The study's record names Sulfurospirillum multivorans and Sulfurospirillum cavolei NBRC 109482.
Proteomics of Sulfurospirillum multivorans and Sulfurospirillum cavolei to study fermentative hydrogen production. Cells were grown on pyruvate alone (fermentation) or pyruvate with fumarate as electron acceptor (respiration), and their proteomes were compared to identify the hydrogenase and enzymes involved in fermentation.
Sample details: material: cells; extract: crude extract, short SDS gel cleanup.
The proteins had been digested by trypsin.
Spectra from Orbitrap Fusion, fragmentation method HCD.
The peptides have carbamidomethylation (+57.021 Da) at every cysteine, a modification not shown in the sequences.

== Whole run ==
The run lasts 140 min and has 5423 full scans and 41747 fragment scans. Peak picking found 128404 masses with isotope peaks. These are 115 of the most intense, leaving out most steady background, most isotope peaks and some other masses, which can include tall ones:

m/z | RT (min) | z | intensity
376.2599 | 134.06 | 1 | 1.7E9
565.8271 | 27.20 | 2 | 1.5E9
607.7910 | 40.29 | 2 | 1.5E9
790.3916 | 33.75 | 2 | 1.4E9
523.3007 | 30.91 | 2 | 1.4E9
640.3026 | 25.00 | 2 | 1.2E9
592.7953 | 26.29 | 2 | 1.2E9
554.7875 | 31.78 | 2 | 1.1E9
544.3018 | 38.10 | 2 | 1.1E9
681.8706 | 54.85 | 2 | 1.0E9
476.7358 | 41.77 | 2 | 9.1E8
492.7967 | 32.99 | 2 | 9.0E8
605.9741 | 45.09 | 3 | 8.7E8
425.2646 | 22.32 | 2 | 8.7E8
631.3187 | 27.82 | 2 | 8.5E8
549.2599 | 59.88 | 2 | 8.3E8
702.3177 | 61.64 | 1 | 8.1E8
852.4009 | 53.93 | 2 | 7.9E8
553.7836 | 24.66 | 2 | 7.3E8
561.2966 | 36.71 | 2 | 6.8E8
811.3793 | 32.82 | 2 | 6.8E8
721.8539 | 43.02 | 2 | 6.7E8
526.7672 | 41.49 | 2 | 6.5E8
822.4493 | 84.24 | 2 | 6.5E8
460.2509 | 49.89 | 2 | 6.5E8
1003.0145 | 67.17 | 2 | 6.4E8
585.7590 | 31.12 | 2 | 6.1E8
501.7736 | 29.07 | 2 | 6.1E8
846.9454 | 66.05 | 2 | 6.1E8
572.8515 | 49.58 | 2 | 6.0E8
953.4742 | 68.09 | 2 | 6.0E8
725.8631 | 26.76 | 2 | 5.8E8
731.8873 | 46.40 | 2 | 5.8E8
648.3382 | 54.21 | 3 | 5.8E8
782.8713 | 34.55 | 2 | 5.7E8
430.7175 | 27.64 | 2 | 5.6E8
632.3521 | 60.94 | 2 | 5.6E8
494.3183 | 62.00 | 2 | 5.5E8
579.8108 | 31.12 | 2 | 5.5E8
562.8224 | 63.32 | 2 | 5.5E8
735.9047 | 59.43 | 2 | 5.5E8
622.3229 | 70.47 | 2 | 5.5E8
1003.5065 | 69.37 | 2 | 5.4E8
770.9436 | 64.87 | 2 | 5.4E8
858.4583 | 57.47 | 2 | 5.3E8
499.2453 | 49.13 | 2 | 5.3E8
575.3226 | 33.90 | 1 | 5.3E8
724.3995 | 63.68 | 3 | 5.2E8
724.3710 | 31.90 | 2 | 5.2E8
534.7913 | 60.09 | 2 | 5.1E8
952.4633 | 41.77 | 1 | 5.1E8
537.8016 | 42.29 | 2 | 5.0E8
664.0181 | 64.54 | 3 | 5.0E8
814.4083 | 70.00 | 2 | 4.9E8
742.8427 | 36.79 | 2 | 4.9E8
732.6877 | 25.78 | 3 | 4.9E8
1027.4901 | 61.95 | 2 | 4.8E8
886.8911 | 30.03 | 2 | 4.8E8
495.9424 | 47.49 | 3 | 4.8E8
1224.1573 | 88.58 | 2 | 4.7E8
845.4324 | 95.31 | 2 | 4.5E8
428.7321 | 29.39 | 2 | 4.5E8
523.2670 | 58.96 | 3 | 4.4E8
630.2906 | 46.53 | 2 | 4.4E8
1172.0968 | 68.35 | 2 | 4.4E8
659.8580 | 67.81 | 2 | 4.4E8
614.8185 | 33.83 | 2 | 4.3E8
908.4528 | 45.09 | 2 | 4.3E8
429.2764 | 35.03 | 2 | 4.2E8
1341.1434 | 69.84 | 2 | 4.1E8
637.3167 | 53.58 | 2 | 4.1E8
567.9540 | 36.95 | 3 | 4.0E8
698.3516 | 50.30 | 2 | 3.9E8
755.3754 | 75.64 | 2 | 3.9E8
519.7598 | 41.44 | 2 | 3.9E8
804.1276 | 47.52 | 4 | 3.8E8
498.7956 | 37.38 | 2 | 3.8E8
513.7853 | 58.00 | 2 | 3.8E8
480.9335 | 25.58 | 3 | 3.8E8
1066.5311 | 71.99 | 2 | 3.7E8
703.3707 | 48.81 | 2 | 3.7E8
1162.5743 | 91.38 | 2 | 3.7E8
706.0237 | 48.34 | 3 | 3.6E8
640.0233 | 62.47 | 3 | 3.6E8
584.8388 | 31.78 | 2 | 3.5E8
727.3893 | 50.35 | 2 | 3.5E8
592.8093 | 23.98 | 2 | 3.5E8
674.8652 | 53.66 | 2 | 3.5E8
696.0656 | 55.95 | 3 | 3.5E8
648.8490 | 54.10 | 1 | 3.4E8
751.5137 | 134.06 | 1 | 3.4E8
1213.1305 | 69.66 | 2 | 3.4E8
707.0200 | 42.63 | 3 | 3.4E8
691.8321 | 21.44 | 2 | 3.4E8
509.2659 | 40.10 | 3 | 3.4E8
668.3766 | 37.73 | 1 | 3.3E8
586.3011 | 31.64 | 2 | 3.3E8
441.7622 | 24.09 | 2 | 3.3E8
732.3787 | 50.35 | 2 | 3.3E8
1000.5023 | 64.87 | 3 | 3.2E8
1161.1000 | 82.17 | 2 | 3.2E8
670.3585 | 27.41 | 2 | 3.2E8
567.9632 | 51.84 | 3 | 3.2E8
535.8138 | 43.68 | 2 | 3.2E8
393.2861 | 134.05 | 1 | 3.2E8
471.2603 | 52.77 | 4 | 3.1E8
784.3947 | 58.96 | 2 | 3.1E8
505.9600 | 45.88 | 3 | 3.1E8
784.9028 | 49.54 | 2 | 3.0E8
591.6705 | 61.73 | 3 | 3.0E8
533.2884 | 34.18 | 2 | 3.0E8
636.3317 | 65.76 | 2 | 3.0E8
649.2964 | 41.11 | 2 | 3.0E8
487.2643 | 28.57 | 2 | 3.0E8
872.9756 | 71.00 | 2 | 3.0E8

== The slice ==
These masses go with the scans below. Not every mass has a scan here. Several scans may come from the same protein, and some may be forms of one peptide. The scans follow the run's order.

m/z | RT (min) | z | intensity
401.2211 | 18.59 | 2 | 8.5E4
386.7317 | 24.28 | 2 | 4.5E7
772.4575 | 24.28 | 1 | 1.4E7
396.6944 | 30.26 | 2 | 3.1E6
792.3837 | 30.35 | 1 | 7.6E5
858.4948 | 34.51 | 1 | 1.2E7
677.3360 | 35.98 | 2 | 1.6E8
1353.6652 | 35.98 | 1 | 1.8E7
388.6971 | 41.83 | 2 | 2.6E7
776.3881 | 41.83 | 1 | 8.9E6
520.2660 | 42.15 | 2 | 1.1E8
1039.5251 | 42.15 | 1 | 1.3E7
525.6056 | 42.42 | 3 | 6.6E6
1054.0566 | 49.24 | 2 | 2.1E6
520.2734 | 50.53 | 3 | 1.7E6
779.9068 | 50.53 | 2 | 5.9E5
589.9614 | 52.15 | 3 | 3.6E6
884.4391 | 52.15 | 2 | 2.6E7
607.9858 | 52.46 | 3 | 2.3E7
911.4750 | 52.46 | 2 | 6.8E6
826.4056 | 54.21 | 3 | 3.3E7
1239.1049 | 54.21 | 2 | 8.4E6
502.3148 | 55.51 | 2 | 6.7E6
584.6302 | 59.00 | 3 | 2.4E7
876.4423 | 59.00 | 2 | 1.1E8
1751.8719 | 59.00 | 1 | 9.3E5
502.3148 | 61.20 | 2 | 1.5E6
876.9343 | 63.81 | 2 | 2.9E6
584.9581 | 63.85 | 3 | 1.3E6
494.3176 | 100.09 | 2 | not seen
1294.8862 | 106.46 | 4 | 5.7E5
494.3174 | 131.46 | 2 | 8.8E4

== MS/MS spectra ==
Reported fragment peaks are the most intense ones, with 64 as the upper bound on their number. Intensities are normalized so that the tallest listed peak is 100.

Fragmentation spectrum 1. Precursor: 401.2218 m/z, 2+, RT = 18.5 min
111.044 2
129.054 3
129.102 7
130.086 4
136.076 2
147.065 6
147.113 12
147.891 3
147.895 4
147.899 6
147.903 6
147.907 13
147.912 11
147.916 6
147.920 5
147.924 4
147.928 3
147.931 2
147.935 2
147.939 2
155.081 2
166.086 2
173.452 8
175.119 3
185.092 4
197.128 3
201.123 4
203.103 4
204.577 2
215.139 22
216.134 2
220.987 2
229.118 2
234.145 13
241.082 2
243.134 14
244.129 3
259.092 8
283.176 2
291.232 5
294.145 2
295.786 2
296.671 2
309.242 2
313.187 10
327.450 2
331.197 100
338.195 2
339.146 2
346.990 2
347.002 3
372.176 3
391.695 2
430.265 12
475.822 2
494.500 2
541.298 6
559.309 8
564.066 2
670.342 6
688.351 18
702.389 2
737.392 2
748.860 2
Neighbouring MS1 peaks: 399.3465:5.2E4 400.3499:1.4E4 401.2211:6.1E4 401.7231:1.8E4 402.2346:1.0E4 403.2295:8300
Likeliest peptide: IEEVPSK - 99%
Peak identities: y3 331.197, a2 215.139, y6 688.351, b2 243.134, y2 234.145, y1 147.113, y4 430.265, y3-H2O 313.187, y5 559.309, EE internal 259.092, y1-H2O 129.102, y6-H2O 670.342, y5-H2O 541.298, y1-NH3 130.086, PS internal 185.092, EV-CO internal 201.123, b3 372.176, VP internal 197.128, EV internal 229.118, EE-H2O internal 241.082, y2-H2O 216.134

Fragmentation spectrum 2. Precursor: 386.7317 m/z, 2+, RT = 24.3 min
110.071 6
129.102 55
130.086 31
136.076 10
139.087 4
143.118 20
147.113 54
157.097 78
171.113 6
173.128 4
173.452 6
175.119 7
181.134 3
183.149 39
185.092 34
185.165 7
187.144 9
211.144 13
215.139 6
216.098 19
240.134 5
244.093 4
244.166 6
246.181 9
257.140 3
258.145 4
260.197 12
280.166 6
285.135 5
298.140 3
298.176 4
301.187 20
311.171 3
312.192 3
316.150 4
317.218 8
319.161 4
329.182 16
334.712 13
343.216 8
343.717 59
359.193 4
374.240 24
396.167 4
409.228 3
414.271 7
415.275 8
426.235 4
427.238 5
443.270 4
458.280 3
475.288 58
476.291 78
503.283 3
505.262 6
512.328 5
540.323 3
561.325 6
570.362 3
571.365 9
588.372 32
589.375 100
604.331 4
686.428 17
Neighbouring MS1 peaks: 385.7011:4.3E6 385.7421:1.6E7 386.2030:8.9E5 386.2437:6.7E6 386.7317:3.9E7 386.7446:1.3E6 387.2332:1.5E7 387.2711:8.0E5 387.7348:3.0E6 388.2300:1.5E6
Likeliest peptide: SPLTGGIK - 99%
Peak identities: a2 157.097, y5 475.288, y1-H2O 129.102, y1 147.113, b2 185.092, y6 588.372, y1-NH3 130.086, y4 374.240, TGG internal 216.098, LTGG internal 329.182, y2 260.197, y7++ 343.216, y3 317.218, b3-H2O 280.166, PLTGG internal 426.235, b3 298.176, PLT internal 312.192, y6-H2O 570.362

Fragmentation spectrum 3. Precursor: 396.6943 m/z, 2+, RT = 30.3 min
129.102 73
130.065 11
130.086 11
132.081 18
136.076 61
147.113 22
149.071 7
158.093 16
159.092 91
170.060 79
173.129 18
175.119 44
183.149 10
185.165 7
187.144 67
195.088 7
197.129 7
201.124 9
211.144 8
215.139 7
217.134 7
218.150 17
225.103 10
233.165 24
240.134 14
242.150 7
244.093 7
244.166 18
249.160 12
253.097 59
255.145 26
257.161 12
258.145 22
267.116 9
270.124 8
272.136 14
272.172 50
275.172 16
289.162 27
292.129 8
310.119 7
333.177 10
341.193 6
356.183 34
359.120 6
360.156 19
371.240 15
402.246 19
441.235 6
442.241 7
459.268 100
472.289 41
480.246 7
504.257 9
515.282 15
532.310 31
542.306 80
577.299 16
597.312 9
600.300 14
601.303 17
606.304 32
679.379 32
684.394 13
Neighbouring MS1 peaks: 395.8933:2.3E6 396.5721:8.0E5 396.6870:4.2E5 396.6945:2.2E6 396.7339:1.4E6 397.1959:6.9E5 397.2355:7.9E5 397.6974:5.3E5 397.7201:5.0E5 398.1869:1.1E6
Likeliest peptide: WM[+15.9949]GLGGR - 99%
Peak identities: y5 459.268, immonium W 159.092, y6-CH4SO 542.306, y1 175.119, y6 606.304, y3 289.162, y4 402.246, y1-NH3 158.093, y3-NH3 272.136, b2-CH4SO 270.124, y5-NH3 442.241

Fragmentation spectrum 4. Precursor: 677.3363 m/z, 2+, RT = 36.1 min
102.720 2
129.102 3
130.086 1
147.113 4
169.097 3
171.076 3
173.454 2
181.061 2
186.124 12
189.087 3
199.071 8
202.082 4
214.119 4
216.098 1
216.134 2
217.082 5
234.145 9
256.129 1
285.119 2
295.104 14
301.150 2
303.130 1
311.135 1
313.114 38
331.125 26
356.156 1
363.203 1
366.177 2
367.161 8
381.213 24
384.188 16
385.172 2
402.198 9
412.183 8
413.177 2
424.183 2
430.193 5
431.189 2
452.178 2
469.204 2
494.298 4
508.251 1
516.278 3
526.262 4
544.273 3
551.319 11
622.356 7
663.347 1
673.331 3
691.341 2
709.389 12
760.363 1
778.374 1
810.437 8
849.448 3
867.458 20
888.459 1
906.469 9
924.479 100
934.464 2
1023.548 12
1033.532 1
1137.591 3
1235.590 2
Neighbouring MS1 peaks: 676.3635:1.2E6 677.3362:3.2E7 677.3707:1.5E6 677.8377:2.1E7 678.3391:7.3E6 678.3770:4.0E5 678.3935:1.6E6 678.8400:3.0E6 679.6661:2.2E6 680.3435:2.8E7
Likeliest peptide: ESNVGGTSAGIFSK - 99%
Peak identities: y10 924.479, b3-H2O 313.114, b3 331.125, y3 381.213, y9 867.458, y7 709.389, y11 1023.548, NV-CO internal 186.124, y5 551.319, y10-H2O 906.469, y2 234.145, a4 402.198, y8 810.437, b2-H2O 199.071, b4-H2O 412.183, y6 622.356, b2 217.082, b4 430.193, SN internal 202.082, NV internal 214.119, y1 147.113, y4 494.298, y12 1137.591, y1-H2O 129.102, y9-H2O 849.448, a2 189.087, b5-H2O 469.204, SNV internal 301.150, y2-H2O 216.134, y1-NH3 130.086, a3 303.130, y3-H2O 363.203, GGT internal 216.098

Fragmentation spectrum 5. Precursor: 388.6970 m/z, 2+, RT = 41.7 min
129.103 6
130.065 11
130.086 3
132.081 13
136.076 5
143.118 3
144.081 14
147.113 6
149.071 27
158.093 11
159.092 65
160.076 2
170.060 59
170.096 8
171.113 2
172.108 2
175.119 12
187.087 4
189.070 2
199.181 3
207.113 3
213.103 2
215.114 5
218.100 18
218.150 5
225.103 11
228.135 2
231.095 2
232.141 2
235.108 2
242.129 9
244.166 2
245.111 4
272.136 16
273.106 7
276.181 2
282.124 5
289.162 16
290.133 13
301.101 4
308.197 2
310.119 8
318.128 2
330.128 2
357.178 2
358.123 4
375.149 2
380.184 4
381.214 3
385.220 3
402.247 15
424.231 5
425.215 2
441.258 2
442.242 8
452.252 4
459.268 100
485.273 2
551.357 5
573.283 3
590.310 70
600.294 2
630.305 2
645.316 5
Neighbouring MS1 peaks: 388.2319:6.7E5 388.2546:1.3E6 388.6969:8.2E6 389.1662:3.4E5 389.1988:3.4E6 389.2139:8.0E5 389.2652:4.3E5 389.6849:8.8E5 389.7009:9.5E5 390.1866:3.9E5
Relative to scan 3, the neutral mass is about 15.99 Da lighter. Shared peaks include that scan's y1, y3, y4 and y5. Moved by the same mass: that scan's y6 to 590.310.
Likeliest peptide: WMGLGGR - 99%
Peak identities: y5 459.268, y6 590.310, immonium W 159.092, y3-NH3 272.136, y3 289.162, y4 402.247, a2 290.133, y1 175.119, y1-NH3 158.093, y5-NH3 442.242, y2-NH3 215.114, p-NH3++ 380.184, y4-NH3 385.220, y6-NH3 573.283, GL-CO internal 143.118, GL internal 171.113, b2 318.128, GLG internal 228.135, MG internal 189.070, y2 232.141, b3 375.149

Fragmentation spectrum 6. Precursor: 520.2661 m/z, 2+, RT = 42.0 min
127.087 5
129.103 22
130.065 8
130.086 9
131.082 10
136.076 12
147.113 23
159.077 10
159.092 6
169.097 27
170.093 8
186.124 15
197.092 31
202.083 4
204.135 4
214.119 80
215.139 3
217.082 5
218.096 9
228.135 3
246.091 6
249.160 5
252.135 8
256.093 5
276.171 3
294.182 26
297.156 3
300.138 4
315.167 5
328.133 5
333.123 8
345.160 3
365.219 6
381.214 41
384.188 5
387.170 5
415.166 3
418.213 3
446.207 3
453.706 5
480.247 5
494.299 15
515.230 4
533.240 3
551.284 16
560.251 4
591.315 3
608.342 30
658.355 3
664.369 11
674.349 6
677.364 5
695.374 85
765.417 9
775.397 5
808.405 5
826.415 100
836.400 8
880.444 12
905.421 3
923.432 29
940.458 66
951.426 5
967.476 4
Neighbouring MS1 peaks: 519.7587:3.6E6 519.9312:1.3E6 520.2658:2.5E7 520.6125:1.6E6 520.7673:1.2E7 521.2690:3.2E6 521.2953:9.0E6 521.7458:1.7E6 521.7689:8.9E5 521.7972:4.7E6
Likeliest peptide: VNMSNLSFK - 99%
Peak identities: y7 826.415, y6 695.374, b2 214.119, y8 940.458, y3 381.214, b2-NH3 197.092, y5 608.342, y8-NH3 923.432, y2 294.182, y1 147.113, y1-H2O 129.103, a2 186.124, y4 494.299, NM-CO internal 218.096, y1-NH3 130.086, NMS internal 333.123, NM internal 246.091, y7-H2O 808.405, SNL internal 315.167, y6-H2O 677.364, b3-NH3 328.133, SN internal 202.083, b3 345.160, b4-NH3 415.166, NL internal 228.135, SNL-H2O internal 297.156, y5-NH3 591.315, y2-H2O 276.171, MSNL internal 446.207

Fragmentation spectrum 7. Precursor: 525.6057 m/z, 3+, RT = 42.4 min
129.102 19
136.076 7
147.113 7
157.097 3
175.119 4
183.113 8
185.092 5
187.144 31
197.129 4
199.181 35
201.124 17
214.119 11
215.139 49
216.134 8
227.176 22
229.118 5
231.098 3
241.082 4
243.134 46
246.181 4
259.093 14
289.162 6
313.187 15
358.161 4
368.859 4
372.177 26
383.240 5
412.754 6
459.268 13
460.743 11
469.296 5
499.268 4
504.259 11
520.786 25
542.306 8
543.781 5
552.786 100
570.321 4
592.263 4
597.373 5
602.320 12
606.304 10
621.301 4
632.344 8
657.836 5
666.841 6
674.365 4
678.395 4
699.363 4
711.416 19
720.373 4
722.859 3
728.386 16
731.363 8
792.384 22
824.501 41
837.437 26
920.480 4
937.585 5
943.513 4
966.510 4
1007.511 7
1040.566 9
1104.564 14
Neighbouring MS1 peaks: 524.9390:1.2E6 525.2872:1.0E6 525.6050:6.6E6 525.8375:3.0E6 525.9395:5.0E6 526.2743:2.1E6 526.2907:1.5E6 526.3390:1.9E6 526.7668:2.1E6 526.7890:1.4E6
Against scan 3, the neutral mass is about 782.42 Da heavier. The peaks in common include scan 3's y1, y3, y5 and y6.
Likeliest peptide: IEEVPSKWM[+15.9949]GLGGR - 99%
Peak identities: y10++ 552.786, a2 215.139, b2 243.134, b3 372.177, y10-CH4SO++ 520.786, y7 792.384, EV-CO internal 201.124, y7-CH4SO 728.386, PSK internal 313.187, EE internal 259.093, y10 1104.564, y5 459.268, y11++ 602.320, y8++ 460.743, y9++ 504.259, y6 606.304, y10-CH4SO 1040.566, y6-CH4SO 542.306, y13++ 731.363, SK internal 216.134, y9 1007.511, y3 289.162, y12++ 666.841, PS internal 185.092, EV internal 229.118, y12-H2O++ 657.836, y10-H2O++ 543.781, y9-CH4SO 943.513, PSKW internal 499.268, y13-CH4SO++ 699.363, EEV internal 358.161, VP internal 197.129, y11-CH4SO++ 570.321, y1 175.119, y8 920.480, EE-H2O internal 241.082, PS-CO internal 157.097, EE-CO internal 231.098
Another precursor seems to contribute: LLLNTLHVK, charge 2, m/z 525.84; its peaks: y1 147.113, b2 227.176, y2 246.181, y3 383.240, y5 597.373, y6 711.416, y7 824.501, y8 937.585

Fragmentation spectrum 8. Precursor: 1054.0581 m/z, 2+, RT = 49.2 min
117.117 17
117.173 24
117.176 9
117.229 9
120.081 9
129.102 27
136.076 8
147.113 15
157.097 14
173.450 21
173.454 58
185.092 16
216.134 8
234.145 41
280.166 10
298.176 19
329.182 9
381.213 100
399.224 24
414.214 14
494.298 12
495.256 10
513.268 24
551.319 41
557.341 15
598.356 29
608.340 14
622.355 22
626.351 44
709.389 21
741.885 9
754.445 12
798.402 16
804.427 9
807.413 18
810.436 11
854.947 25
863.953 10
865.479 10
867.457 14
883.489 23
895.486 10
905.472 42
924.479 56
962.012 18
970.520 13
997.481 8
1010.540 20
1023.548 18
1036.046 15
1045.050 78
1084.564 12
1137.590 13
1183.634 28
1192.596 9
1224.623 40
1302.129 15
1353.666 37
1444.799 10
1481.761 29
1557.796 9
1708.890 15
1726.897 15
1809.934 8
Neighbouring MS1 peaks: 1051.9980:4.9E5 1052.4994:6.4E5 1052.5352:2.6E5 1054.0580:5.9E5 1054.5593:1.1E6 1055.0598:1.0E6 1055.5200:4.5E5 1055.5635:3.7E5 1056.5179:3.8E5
Against scan 4, the neutral mass is about 753.44 Da heavier. Recurring here: scan 4's y5, y6, y7, y8, y9, y10, y11 and y12. Moved by the same mass: that scan's b2 to 970.520 (b10 here), b3 to 1084.564 (b11 here), b4 to 1183.634 (b12 here).
Likeliest peptide: SPLTGGIKESNVGGTSAGIFSK - 99%
Peak identities: y3 381.213, p-H2O++ 1045.050, y10 924.479, b7 626.351, y19++ 905.472, y2 234.145, y5 551.319, y13 1224.623, y14 1353.666, a7 598.356, y15 1481.761, b12 1183.634, y1-H2O 129.102, y18++ 854.947, b6 513.268, b4 399.224, b9 883.489, y6 622.355, y7 709.389, y21++ 1010.540, b3 298.176, b18++ 807.413, y20++ 962.012, y11 1023.548, b2 185.092, b18-H2O++ 798.402, y18 1708.890, b19 1726.897, y1 147.113, y9 867.457, a2 157.097, b7-H2O 608.340, y12 1137.590, b10 970.520, b11 1084.564, y4 494.298, b8 754.445, y8 810.436, b3-H2O 280.166, b6-H2O 495.256, b19++ 863.953, b9-H2O 865.479, immonium F 120.081, LTGG internal 329.182, y19 1809.934, y2-H2O 216.134

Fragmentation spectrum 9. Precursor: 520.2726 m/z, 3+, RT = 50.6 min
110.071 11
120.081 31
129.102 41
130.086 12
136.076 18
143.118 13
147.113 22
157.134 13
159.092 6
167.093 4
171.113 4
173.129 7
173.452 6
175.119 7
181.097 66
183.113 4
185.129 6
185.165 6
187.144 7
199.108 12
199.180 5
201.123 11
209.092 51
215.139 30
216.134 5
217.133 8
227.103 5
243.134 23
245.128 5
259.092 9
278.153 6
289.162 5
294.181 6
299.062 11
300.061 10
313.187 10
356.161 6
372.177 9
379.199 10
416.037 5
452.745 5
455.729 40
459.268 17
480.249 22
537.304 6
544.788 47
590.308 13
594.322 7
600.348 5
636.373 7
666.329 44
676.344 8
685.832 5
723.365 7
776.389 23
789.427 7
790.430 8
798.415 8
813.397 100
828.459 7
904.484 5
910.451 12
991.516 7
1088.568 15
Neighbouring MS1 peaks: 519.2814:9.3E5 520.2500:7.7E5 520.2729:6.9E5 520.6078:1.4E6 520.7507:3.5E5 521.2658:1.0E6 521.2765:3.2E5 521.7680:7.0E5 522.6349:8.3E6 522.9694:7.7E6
Relative to scan 7, the neutral mass is about 16.00 Da lighter. Shared peaks include that scan's b2, b3, y1, y3 and y5. Moved by the same mass, divided by the ion's charge: scan 7's y6 to 590.308, y7 to 776.389, y8 to 904.484, y8++ to 452.745, y9 to 991.516.
Likeliest peptide: IEEVPSKWMGLGGR - 99%
Peak identities: y10++ 544.788, a2 215.139, b2 243.134, y7 776.389, y5 459.268, y10 1088.568, y6 590.308, PSK internal 313.187, b3 372.177, y1 175.119, y11++ 594.322, y13++ 723.365, y9 991.516, immonium W 159.092, y3 289.162, y8 904.484, y8++ 452.745

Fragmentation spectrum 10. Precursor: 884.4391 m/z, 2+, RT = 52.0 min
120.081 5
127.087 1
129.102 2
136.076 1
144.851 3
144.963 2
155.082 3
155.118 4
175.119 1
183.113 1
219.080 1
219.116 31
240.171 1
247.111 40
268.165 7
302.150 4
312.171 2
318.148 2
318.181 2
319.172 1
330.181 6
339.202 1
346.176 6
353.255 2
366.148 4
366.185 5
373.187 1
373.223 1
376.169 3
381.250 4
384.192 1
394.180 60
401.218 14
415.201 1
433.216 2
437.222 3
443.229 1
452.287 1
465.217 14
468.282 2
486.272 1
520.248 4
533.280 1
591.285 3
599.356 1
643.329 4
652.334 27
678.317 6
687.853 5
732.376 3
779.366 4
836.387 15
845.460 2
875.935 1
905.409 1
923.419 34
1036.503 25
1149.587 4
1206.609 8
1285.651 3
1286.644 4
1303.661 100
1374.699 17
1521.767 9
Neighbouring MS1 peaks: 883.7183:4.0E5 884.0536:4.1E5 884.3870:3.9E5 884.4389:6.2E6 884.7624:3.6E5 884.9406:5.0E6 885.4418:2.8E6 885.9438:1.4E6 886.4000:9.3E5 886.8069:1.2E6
Likeliest peptide: M[+15.9949]VFAPGLLSGTSASNSGR - 99%
Peak identities: y14 1303.661, b3 394.180, b2 247.111, y10 923.419, a2 219.116, y14++ 652.334, y11 1036.503, y15 1374.699, y9 836.387, b4-CH4SO 401.218, b4 465.217, y16 1521.767, y13 1206.609, PGL internal 268.165, b3-CH4SO 330.181, y7 678.317, a3 366.185, immonium F 120.081, y15++ 687.853, y12 1149.587, y5 520.248, y8 779.366, y3-NH3 302.150, PGLL internal 381.250, y14-NH3 1286.644, y14-H2O++ 643.329, b7 732.376, b3-H2O 376.169, PG internal 155.082, y14-H2O 1285.651, y6 591.285, a4 437.222, b8 845.460, VFA internal 318.181, PGLLS internal 468.282, y4 433.216, y3 319.172, b2-CH4SO 183.113, y1 175.119, y10-H2O 905.409, APGL internal 339.202, PG-CO internal 127.087, y4-H2O 415.201, FAPG internal 373.187

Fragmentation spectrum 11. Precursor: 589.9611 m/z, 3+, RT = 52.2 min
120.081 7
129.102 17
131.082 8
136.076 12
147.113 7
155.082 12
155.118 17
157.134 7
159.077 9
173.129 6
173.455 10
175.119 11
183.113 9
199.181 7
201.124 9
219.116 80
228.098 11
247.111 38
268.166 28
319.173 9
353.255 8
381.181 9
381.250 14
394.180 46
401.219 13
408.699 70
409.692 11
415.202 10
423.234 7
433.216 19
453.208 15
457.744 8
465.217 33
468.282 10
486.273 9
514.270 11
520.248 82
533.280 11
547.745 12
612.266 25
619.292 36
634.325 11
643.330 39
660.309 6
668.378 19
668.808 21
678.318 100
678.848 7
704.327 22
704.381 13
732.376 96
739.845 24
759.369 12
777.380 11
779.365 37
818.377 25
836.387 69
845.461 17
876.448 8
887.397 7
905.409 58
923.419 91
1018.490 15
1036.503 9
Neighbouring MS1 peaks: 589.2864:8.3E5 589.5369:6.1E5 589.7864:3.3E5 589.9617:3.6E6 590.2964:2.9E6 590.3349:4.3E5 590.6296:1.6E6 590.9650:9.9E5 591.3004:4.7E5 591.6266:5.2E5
Same neutral mass as scan 10, at another charge and at about the same time. The peaks in common include scan 10's y3, y4, y5, y7, y8, y9, y10 and y11.
Likeliest peptide: M[+15.9949]VFAPGLLSGTSASNSGR - 99%
Peak identities: y7 678.318, b7 732.376, y10 923.419, y5 520.248, a2 219.116, y9 836.387, y10-H2O 905.409, b3 394.180, y14-H2O++ 643.330, b2 247.111, y8 779.365, b6 619.292, b4 465.217, PGL internal 268.166, y9-H2O 818.377, y4 433.216, b7-CH4SO 668.378, b8 845.461, y10-H2O++ 453.208, y11-H2O 1018.490, PGLL internal 381.250, a7 704.381, b4-CH4SO 401.219, PG internal 155.082, y1 175.119, y9-H2O++ 409.692, PGLLS internal 468.282, y4-H2O 415.202, y11 1036.503, LS internal 201.124, b2-CH4SO 183.113, y3 319.173, y8-H2O++ 381.181, GT internal 159.077, GT-CO internal 131.082, immonium F 120.081, y15-H2O++ 678.848, LS-CO internal 173.129, y7-H2O 660.309

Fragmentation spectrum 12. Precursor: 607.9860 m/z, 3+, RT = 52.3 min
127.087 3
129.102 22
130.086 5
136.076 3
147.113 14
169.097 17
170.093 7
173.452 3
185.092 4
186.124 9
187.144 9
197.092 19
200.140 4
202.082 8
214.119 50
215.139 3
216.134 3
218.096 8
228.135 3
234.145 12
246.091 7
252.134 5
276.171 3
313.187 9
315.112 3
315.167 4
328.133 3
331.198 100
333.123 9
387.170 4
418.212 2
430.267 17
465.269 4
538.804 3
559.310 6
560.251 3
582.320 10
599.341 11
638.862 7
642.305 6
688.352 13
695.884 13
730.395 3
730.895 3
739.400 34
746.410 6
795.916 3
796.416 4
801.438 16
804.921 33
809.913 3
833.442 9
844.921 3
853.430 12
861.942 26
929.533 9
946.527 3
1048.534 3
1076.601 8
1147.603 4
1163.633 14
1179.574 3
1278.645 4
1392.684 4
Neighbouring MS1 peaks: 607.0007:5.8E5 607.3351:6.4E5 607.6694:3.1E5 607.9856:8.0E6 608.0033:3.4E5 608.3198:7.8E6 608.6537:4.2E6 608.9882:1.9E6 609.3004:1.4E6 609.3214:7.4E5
Against scan 6, this peptide measures about 782.42 Da heavier. The peaks in common include that scan's b2 and y1. Shifted by that mass: that scan's y2 to 1076.601 (y9 here), y3 to 1163.633 (y10 here).
Likeliest peptide: VNMSNLSFKIEEVPSK - 99%
Peak identities: y3 331.198, b2 214.119, y13++ 739.400, y14++ 804.921, y15++ 861.942, y1-H2O 129.102, b2-NH3 197.092, y4 430.267, y7 801.438, y10 1163.633, y1 147.113, y6 688.352, y12++ 695.884, y15-NH3++ 853.430, y2 234.145, y10++ 582.320, a2 186.124, y3-H2O 313.187, y8 929.533, NMS internal 333.123, y9 1076.601, NM-CO internal 218.096, SN internal 202.082, y11++ 638.862, NM internal 246.091, y5 559.310, y1-NH3 130.086, PS internal 185.092, SNL internal 315.167, NL-CO internal 200.140, y14-H2O++ isotope 796.416, y8++ 465.269, b12 1392.684, NMS-H2O internal 315.112, FK internal 276.171, y14-H2O++ 795.916, y13-H2O++ isotope 730.895, y13-H2O++ 730.395, y2-H2O 216.134, b3-NH3 328.133, y9++ 538.804, NL internal 228.135

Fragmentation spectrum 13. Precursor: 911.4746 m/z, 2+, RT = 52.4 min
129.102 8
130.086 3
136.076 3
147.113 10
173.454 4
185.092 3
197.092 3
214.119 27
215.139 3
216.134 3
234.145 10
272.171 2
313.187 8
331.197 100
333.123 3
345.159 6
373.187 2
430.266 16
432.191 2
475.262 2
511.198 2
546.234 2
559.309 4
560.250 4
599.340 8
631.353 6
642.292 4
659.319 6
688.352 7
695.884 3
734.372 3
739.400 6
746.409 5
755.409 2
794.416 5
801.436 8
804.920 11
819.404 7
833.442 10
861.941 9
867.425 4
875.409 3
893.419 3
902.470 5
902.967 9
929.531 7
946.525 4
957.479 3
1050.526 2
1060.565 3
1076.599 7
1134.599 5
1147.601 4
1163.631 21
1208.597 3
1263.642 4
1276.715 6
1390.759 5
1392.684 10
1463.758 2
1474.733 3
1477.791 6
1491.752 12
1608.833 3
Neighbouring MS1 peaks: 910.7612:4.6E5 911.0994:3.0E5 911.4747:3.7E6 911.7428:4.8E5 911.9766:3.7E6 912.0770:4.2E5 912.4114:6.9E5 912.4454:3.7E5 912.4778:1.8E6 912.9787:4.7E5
Same neutral mass as scan 12, at another charge and at about the same time. Recurring here: scan 12's y7, y8, y9, y10, y12++, y13++, y14++ and y15++.
Likeliest peptide: VNMSNLSFKIEEVPSK - 99%
Peak identities: y3 331.197, b2 214.119, y10 1163.631, y4 430.266, b13 1491.752, y14++ 804.920, y1 147.113, y2 234.145, b12 1392.684, y15++ 861.941, p-NH3++ 902.967, y7 801.436, y1-H2O 129.102, y3-H2O 313.187, y8 929.531, y6 688.352, y9 1076.599, y13++ 739.400, y11 1276.715, b3 345.159, b6 659.319, y13 1477.791, b10 1134.599, p-H2O++ 902.470, y12 1390.759, b6-NH3 642.292, y5 559.309, b11 1263.642, PS internal 185.092, b8-H2O 875.409, y1-NH3 130.086, y2-H2O 216.134, y12++ 695.884, b2-NH3 197.092, NMS internal 333.123, b13-NH3 1474.733, b8 893.419, y14 1608.833, b4 432.191, b5 546.234, a13 1463.758

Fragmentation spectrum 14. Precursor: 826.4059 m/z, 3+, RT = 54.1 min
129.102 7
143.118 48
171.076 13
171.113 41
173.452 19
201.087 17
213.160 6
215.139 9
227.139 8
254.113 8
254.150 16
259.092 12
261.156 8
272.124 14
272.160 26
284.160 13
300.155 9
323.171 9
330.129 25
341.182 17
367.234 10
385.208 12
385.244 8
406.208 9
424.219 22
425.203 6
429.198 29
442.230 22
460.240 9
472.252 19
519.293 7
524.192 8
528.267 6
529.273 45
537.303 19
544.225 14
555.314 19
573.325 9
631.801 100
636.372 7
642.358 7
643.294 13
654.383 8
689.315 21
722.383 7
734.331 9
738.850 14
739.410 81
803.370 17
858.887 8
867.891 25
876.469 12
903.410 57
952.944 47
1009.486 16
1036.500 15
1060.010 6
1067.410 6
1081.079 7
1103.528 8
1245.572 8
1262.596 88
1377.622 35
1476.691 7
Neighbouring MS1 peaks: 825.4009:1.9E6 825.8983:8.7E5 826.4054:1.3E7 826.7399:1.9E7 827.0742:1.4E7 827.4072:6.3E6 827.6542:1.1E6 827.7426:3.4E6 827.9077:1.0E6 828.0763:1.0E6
Likeliest peptide: GLTSTIVAEEVDPECHPLGPNNK - 99%
Peak identities: y11++ 631.801, y11 1262.596, y7 739.410, y16++ 903.410, a2 143.118, y17++ 952.944, y5 529.273, b2 171.113, y12 1377.622, VAEE internal 429.198, b3 272.160, AEE internal 330.129, y15++ 867.891, b5-H2O 442.230, y12++ 689.315, y4 472.252, b6-H2O 555.314, y14++ 803.370, b4-H2O 341.182, AE internal 201.087, y18++ 1009.486, b3-H2O 254.150, y9 1036.500, y13++ 738.850, EE internal 259.092, y8 876.469, VAE internal 300.155, PECHPL internal 734.331, b6 573.325, LT internal 215.139, b5 460.240, TIVA internal 385.244, PECH internal 524.192, y11-NH3 1245.572, y20++ 1103.528, y2 261.156, b7-H2O 654.383, y15-H2O++ 858.887, y13 1476.691, y7-NH3 722.383, y1-H2O 129.102, y6 642.358, y19++ 1060.010, IV internal 213.160

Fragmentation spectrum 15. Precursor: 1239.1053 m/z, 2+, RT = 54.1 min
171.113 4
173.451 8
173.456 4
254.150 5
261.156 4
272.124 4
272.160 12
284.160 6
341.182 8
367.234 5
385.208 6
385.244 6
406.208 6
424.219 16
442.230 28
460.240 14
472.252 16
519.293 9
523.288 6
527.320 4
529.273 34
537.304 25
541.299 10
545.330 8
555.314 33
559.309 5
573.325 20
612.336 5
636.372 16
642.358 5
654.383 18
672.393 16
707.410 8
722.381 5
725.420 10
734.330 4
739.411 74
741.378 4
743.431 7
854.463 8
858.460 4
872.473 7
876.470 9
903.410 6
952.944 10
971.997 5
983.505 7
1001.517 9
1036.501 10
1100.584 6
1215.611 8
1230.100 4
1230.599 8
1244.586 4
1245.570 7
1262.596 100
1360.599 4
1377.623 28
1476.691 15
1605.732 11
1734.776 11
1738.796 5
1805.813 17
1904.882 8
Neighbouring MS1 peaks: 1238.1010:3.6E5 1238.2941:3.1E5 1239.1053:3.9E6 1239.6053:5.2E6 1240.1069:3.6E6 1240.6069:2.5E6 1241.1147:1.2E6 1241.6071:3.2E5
The same neutral mass as scan 14, in a different charge state and at about the same time. The peaks in common include scan 14's y7, y8, y9, y11, y12, y13, y16++ and y17++.
Likeliest peptide: GLTSTIVAEEVDPECHPLGPNNK - 99%
Peak identities: y11 1262.596, y7 739.411, y5 529.273, b6-H2O 555.314, y12 1377.623, b5-H2O 442.230, b6 573.325, b7-H2O 654.383, y16 1805.813, b7 672.393, y4 472.252, y13 1476.691, b5 460.240, b3 272.160, y14 1605.732, y15 1734.776, y9 1036.501, y17++ 952.944, b8-H2O 725.420, b10 1001.517, y8 876.470, y17 1904.882, p-NH3++ 1230.599, a6 545.330, b4-H2O 341.182, b9-H2O 854.463, b12 1215.611, b8 743.431, y11-NH3 1245.570, b9 872.473, b10-H2O 983.505, y16++ 903.410, b11 1100.584, TIVA internal 385.244, y6 642.358, b16 1738.796, b3-H2O 254.150, y7-NH3 722.381, b2 171.113, PECHPL internal 734.330, p-H2O++ 1230.100, y2 261.156, y11-H2O 1244.586, y12-NH3 1360.599

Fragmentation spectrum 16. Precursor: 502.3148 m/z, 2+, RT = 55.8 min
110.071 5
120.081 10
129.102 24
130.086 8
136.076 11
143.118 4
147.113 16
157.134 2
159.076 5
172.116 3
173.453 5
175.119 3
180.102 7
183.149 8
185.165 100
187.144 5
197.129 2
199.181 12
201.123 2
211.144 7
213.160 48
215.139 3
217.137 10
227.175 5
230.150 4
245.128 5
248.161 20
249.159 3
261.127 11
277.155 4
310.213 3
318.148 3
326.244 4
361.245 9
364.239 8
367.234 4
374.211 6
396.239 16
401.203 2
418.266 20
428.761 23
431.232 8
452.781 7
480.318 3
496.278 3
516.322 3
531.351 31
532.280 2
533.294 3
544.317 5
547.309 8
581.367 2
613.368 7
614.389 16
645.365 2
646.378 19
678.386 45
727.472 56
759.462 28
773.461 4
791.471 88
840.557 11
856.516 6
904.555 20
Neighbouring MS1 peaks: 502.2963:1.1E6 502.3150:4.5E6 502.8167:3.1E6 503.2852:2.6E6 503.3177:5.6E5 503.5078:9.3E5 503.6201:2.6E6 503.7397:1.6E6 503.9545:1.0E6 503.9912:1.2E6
Likeliest peptide: VLLM[+15.9949]LGLTK - 99%
Peak identities: a2 185.165, y7 791.471, y7-CH4SO 727.472, b2 213.160, y6 678.386, y5 531.351, y1-H2O 129.102, y8 904.555, y4 418.266, y2 248.161, y7++ 396.239, y6-CH4SO 614.389, y1 147.113, LL-CO internal 199.181, LM[+15.9949] internal 261.127, y8-CH4SO 840.557, y3 361.245, y1-NH3 130.086, LM[+15.9949]LG internal 431.232, y7-CH4SO++ 364.239, y8++ 452.781, LLM[+15.9949] internal 374.211, LL internal 227.175, LT-CO internal 187.144, b3 326.244, y2-H2O 230.150, y7-H2O 773.461, M[+15.9949]LG internal 318.148, LT internal 215.139, y4-NH3++ 201.123, LT-H2O internal 197.129

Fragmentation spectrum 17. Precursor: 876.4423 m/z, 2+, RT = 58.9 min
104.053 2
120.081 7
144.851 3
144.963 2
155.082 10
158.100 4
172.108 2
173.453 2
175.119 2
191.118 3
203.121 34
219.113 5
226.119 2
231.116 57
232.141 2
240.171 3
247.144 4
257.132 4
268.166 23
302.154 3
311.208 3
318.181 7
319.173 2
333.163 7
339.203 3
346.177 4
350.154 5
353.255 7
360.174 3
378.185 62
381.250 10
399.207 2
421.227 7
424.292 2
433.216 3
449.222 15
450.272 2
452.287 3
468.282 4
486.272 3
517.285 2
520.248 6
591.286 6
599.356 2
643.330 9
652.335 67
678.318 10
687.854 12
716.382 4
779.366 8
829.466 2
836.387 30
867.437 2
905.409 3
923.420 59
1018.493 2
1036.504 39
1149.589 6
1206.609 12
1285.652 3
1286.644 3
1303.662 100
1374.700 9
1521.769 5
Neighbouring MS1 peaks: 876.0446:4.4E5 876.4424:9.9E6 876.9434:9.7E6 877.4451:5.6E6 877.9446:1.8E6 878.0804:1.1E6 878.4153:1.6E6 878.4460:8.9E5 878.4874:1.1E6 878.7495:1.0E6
Compared with scan 11, this peptide measures about 15.99 Da lighter. Shared peaks include scan 11's y3, y4, y5, y7, y8, y9, y10 and y11. Moved by the same mass: that scan's b2 to 231.116, b3 to 378.185, b4 to 449.222, b7 to 716.382, b8 to 829.466.
Likeliest peptide: MVFAPGLLSGTSASNSGR - 99%
Peak identities: y14 1303.662, y14++ 652.335, b3 378.185, y10 923.420, b2 231.116, y11 1036.504, a2 203.121, y9 836.387, PGL internal 268.166, b4 449.222, y13 1206.609, y15++ 687.854, y7 678.318, PGLL internal 381.250, PG internal 155.082, y14-H2O++ 643.330, y15 1374.700, y8 779.366, VFA internal 318.181, a4 421.227, immonium F 120.081, y5 520.248, y12 1149.589, y6 591.286, FA internal 219.113, y16 1521.769, PGLLS internal 468.282, b7 716.382, VF internal 247.144, y10-H2O 905.409, y14-NH3 1286.644, APGL internal 339.203, FA-CO internal 191.118, y14-H2O 1285.652, b3-H2O 360.174, y4 433.216, y3 319.173, b8 829.466, APG internal 226.119, y11-H2O 1018.493, y1 175.119, p-H2O++ 867.437, y2 232.141, immonium M 104.053

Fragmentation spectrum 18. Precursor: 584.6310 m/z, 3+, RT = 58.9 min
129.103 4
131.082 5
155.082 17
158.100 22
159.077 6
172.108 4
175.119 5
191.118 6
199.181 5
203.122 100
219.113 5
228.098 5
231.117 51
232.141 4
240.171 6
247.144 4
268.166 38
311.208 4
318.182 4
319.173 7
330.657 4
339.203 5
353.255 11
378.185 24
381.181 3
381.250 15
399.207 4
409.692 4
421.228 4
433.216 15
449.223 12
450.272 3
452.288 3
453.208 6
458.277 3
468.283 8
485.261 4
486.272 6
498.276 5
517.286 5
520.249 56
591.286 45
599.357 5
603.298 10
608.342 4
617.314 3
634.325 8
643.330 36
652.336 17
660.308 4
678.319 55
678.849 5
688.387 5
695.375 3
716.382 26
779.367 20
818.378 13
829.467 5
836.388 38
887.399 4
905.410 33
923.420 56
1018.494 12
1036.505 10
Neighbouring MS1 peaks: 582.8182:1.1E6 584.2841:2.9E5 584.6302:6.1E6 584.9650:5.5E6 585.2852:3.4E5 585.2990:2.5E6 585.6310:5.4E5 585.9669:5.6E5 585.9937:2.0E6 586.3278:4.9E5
The same neutral mass as scan 17, at another charge and at about the same time. Shared peaks include scan 17's y5, y6, y7, y8, y9, y10, y11 and y14++.
Likeliest peptide: MVFAPGLLSGTSASNSGR - 99%
Peak identities: a2 203.122, y10 923.420, y5 520.249, y7 678.319, b2 231.117, y6 591.286, PGL internal 268.166, y9 836.388, y14-H2O++ 643.330, y10-H2O 905.410, b7 716.382, b3 378.185, y8 779.367, y14++ 652.336, PG internal 155.082, PGLL internal 381.250, y4 433.216, y9-H2O 818.378, y11-H2O 1018.494, b4 449.223, b6 603.298, y11 1036.505, PGLLS internal 468.283, y3 319.173, y10-H2O++ 453.208, FA-CO internal 191.118, GT internal 159.077, GT-CO internal 131.082, FA internal 219.113, a7 688.387, y1 175.119, APGL internal 339.203, y15-H2O++ 678.849, b8 829.467, a4 421.228, y9-H2O++ 409.692, VFA internal 318.182, VF internal 247.144, y2 232.141, y7-H2O 660.308, y7-H2O++ 330.657, y8-H2O++ 381.181

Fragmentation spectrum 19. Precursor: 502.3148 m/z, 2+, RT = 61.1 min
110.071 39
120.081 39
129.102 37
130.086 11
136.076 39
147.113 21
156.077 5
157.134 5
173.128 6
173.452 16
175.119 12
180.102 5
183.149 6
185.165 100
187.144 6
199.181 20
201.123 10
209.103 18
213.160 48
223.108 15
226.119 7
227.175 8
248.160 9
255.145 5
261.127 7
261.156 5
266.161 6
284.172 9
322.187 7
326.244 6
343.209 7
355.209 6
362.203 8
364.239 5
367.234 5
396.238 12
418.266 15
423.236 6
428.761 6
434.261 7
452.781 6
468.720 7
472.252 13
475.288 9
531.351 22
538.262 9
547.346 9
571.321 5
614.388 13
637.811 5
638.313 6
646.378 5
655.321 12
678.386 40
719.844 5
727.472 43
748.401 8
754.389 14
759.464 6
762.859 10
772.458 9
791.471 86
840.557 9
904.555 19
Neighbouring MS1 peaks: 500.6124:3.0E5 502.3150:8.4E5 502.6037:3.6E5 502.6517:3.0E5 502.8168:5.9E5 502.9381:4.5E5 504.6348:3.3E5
The same precursor as scan 16, but 5 min later. Recurring here: scan 16's y2, y4, y5, y6, y7, y7++, y8 and y8++.
Likeliest peptide: VLLM[+15.9949]LGLTK - 99%
Peak identities: a2 185.165, y7 791.471, b2 213.160, y7-CH4SO 727.472, y6 678.386, y1-H2O 129.102, y5 531.351, y1 147.113, LL-CO internal 199.181, y8 904.555, y4 418.266, y6-CH4SO 614.388, y7++ 396.238, y1-NH3 130.086, y4-NH3++ 201.123, y2 248.160, y8-CH4SO 840.557, LL internal 227.175, LM[+15.9949] internal 261.127, b3 326.244, y8++ 452.781, y7-CH4SO++ 364.239

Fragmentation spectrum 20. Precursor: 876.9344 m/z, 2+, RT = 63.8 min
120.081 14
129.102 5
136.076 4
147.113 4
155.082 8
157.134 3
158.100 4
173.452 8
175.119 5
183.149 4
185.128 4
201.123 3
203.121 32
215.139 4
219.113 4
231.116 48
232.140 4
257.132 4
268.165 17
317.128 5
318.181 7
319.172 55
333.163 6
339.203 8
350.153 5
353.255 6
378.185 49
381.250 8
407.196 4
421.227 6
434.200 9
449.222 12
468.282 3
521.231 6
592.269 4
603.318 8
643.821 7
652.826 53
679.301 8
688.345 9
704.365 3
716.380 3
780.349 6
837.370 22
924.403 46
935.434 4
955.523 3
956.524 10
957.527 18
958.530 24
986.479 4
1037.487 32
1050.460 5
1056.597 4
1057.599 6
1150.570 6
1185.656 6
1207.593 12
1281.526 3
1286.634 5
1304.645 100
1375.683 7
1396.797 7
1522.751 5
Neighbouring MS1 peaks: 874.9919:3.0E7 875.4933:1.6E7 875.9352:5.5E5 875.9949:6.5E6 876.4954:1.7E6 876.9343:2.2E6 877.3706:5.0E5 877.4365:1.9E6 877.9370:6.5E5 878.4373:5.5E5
Compared with scan 18, this peptide measures about 0.98 Da heavier. Shared peaks include that scan's b2, b3, b4, b7, y1, y2 and y3. Moved by the same mass: scan 18's y4 to 434.200, y5 to 521.231, y6 to 592.269, y7 to 679.301, y8 to 780.349.
Likeliest peptide: MVFAPGLLSGTSASN[+0.9840]SGR - 99%
Peak identities: y14 1304.645, y3 319.172, y14++ 652.826, b3 378.185, b2 231.116, y10 924.403, a2 203.121, y11 1037.487, y9 837.370, PGL internal 268.165, immonium F 120.081, b4 449.222, y13 1207.593, y4 434.200, y15++ 688.345, PGLL internal 381.250, PG internal 155.082, y7 679.301, APGL internal 339.203, VFA internal 318.181, y14-H2O++ 643.821, y15 1375.683, y8 780.349, y12 1150.570, a4 421.227, y5 521.231, y14-H2O 1286.634, y1 175.119, y16 1522.751, FA internal 219.113, y6 592.269, y2 232.140, PGLLS internal 468.282, b7 716.380, LS internal 201.123

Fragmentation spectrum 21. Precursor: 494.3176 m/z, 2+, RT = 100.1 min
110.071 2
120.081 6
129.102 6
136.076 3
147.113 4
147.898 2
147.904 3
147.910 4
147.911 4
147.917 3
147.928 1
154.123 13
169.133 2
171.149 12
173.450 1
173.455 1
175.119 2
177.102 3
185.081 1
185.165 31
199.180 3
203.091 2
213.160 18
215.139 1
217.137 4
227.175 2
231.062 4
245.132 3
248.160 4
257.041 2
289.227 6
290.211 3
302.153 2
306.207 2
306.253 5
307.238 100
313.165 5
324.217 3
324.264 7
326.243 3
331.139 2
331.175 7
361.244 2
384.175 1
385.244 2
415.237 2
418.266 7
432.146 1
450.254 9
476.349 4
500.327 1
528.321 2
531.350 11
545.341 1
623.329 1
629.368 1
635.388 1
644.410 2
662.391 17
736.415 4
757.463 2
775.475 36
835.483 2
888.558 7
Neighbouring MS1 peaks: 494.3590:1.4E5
Against scan 16, this peptide measures about 15.99 Da lighter. The peaks in common include scan 16's b2, b3, y1, y2, y3, y4 and y5. Moved by the same mass: that scan's y6 to 662.391, y7 to 775.475, y8 to 888.558.
Likeliest peptide: VLLMLGLTK - 99%
Peak identities: y7 775.475, a2 185.165, b2 213.160, y6 662.391, y5 531.350, y4 418.266, y8 888.558, y1-H2O 129.102, y2 248.160, y1 147.113, b3 326.243, y3 361.244, y7-H2O 757.463, LMLG internal 415.237, MLG internal 302.153, LGLT internal 385.244

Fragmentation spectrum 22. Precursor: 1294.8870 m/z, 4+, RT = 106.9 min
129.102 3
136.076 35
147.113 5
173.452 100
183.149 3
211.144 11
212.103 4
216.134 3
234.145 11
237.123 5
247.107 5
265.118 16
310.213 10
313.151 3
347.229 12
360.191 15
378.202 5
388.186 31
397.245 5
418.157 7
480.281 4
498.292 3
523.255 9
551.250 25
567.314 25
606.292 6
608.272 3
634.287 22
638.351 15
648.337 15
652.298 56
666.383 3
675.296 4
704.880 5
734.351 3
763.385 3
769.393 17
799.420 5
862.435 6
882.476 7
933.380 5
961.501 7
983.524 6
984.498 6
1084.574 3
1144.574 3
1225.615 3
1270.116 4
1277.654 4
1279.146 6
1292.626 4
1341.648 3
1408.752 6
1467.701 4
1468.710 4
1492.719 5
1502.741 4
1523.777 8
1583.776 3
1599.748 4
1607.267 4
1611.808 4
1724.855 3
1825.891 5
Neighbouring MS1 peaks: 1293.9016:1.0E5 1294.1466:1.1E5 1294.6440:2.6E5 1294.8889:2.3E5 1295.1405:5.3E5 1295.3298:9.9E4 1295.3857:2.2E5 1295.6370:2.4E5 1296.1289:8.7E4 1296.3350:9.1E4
Likeliest peptide: unidentified

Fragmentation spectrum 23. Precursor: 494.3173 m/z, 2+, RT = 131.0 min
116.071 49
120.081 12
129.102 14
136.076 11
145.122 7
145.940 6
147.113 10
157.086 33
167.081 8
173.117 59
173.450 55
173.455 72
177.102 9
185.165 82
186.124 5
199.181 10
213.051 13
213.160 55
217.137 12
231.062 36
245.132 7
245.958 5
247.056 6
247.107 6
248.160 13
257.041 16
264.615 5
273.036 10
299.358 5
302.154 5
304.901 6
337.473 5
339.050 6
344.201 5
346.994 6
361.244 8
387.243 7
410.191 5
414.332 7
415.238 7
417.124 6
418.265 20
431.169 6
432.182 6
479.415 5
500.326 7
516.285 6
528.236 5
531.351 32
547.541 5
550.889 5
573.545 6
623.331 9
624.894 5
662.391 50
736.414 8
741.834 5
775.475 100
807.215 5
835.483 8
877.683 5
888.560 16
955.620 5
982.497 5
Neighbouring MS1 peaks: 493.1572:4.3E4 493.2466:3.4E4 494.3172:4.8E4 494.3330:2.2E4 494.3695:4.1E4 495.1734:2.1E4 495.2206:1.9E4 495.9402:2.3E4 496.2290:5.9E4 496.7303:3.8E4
Same precursor as scan 21, but 31 min later. The peaks in common include that scan's y1, y2, y3, y4, y5, y6, y7 and y8.
Likeliest peptide: VLLMLGLTK - 99%
Peak identities: y7 775.475, a2 185.165, b2 213.160, y6 662.391, y5 531.351, y4 418.265, y8 888.560, y1-H2O 129.102, y2 248.160, y1 147.113, y3 361.244, LMLG internal 415.238, MLG internal 302.154

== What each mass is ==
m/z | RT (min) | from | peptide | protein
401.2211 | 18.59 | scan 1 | IEEVPSK | aor
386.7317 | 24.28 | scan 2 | SPLTGGIK | aor
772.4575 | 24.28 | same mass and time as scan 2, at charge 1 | SPLTGGIK | aor
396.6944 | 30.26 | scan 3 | WM[+15.9949]GLGGR | aor
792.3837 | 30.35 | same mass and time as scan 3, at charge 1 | WM[+15.9949]GLGGR | aor
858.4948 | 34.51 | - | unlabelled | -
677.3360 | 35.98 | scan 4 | ESNVGGTSAGIFSK | aor
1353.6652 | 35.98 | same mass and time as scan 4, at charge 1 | ESNVGGTSAGIFSK | aor
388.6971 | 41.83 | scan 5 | WMGLGGR | aor
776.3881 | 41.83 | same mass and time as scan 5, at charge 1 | WMGLGGR | aor
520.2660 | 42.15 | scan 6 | VNMSNLSFK | aor
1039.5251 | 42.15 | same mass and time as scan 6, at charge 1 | VNMSNLSFK | aor
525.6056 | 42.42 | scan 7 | IEEVPSKWM[+15.9949]GLGGR | aor
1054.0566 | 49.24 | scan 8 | SPLTGGIKESNVGGTSAGIFSK | aor
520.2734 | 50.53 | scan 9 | IEEVPSKWMGLGGR | aor
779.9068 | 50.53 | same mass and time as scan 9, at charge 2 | IEEVPSKWMGLGGR | aor
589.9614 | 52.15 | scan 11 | M[+15.9949]VFAPGLLSGTSASNSGR | aor
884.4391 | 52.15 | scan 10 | M[+15.9949]VFAPGLLSGTSASNSGR | aor
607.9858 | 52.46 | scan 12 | VNMSNLSFKIEEVPSK | aor
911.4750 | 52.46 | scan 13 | VNMSNLSFKIEEVPSK | aor
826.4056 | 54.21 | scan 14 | GLTSTIVAEEVDPECHPLGPNNK | aor
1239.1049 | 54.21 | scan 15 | GLTSTIVAEEVDPECHPLGPNNK | aor
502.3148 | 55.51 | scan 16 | VLLM[+15.9949]LGLTK | ansA
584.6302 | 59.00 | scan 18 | MVFAPGLLSGTSASNSGR | aor
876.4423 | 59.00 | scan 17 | MVFAPGLLSGTSASNSGR | aor
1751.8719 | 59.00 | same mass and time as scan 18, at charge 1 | MVFAPGLLSGTSASNSGR | aor
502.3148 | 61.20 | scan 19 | VLLM[+15.9949]LGLTK | ansA
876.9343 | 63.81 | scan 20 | MVFAPGLLSGTSASN[+0.9840]SGR | aor
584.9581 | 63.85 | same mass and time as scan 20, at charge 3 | MVFAPGLLSGTSASN[+0.9840]SGR | aor
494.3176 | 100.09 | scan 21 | VLLMLGLTK | ansA
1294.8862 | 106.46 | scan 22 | unlabelled | -
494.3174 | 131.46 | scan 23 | VLLMLGLTK | ansA

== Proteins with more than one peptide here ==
- Scans 1, 2, 3, 4, 5, 6, 7, 8, 9, 10, 11, 12, 13, 14, 15, 17, 18 and 20: 10 peptides of Aldehyde ferredoxin oxidoreductase (aor, A0AA86AMM1). These scans cover residues 8-71 and 78-99 of its 578 residues.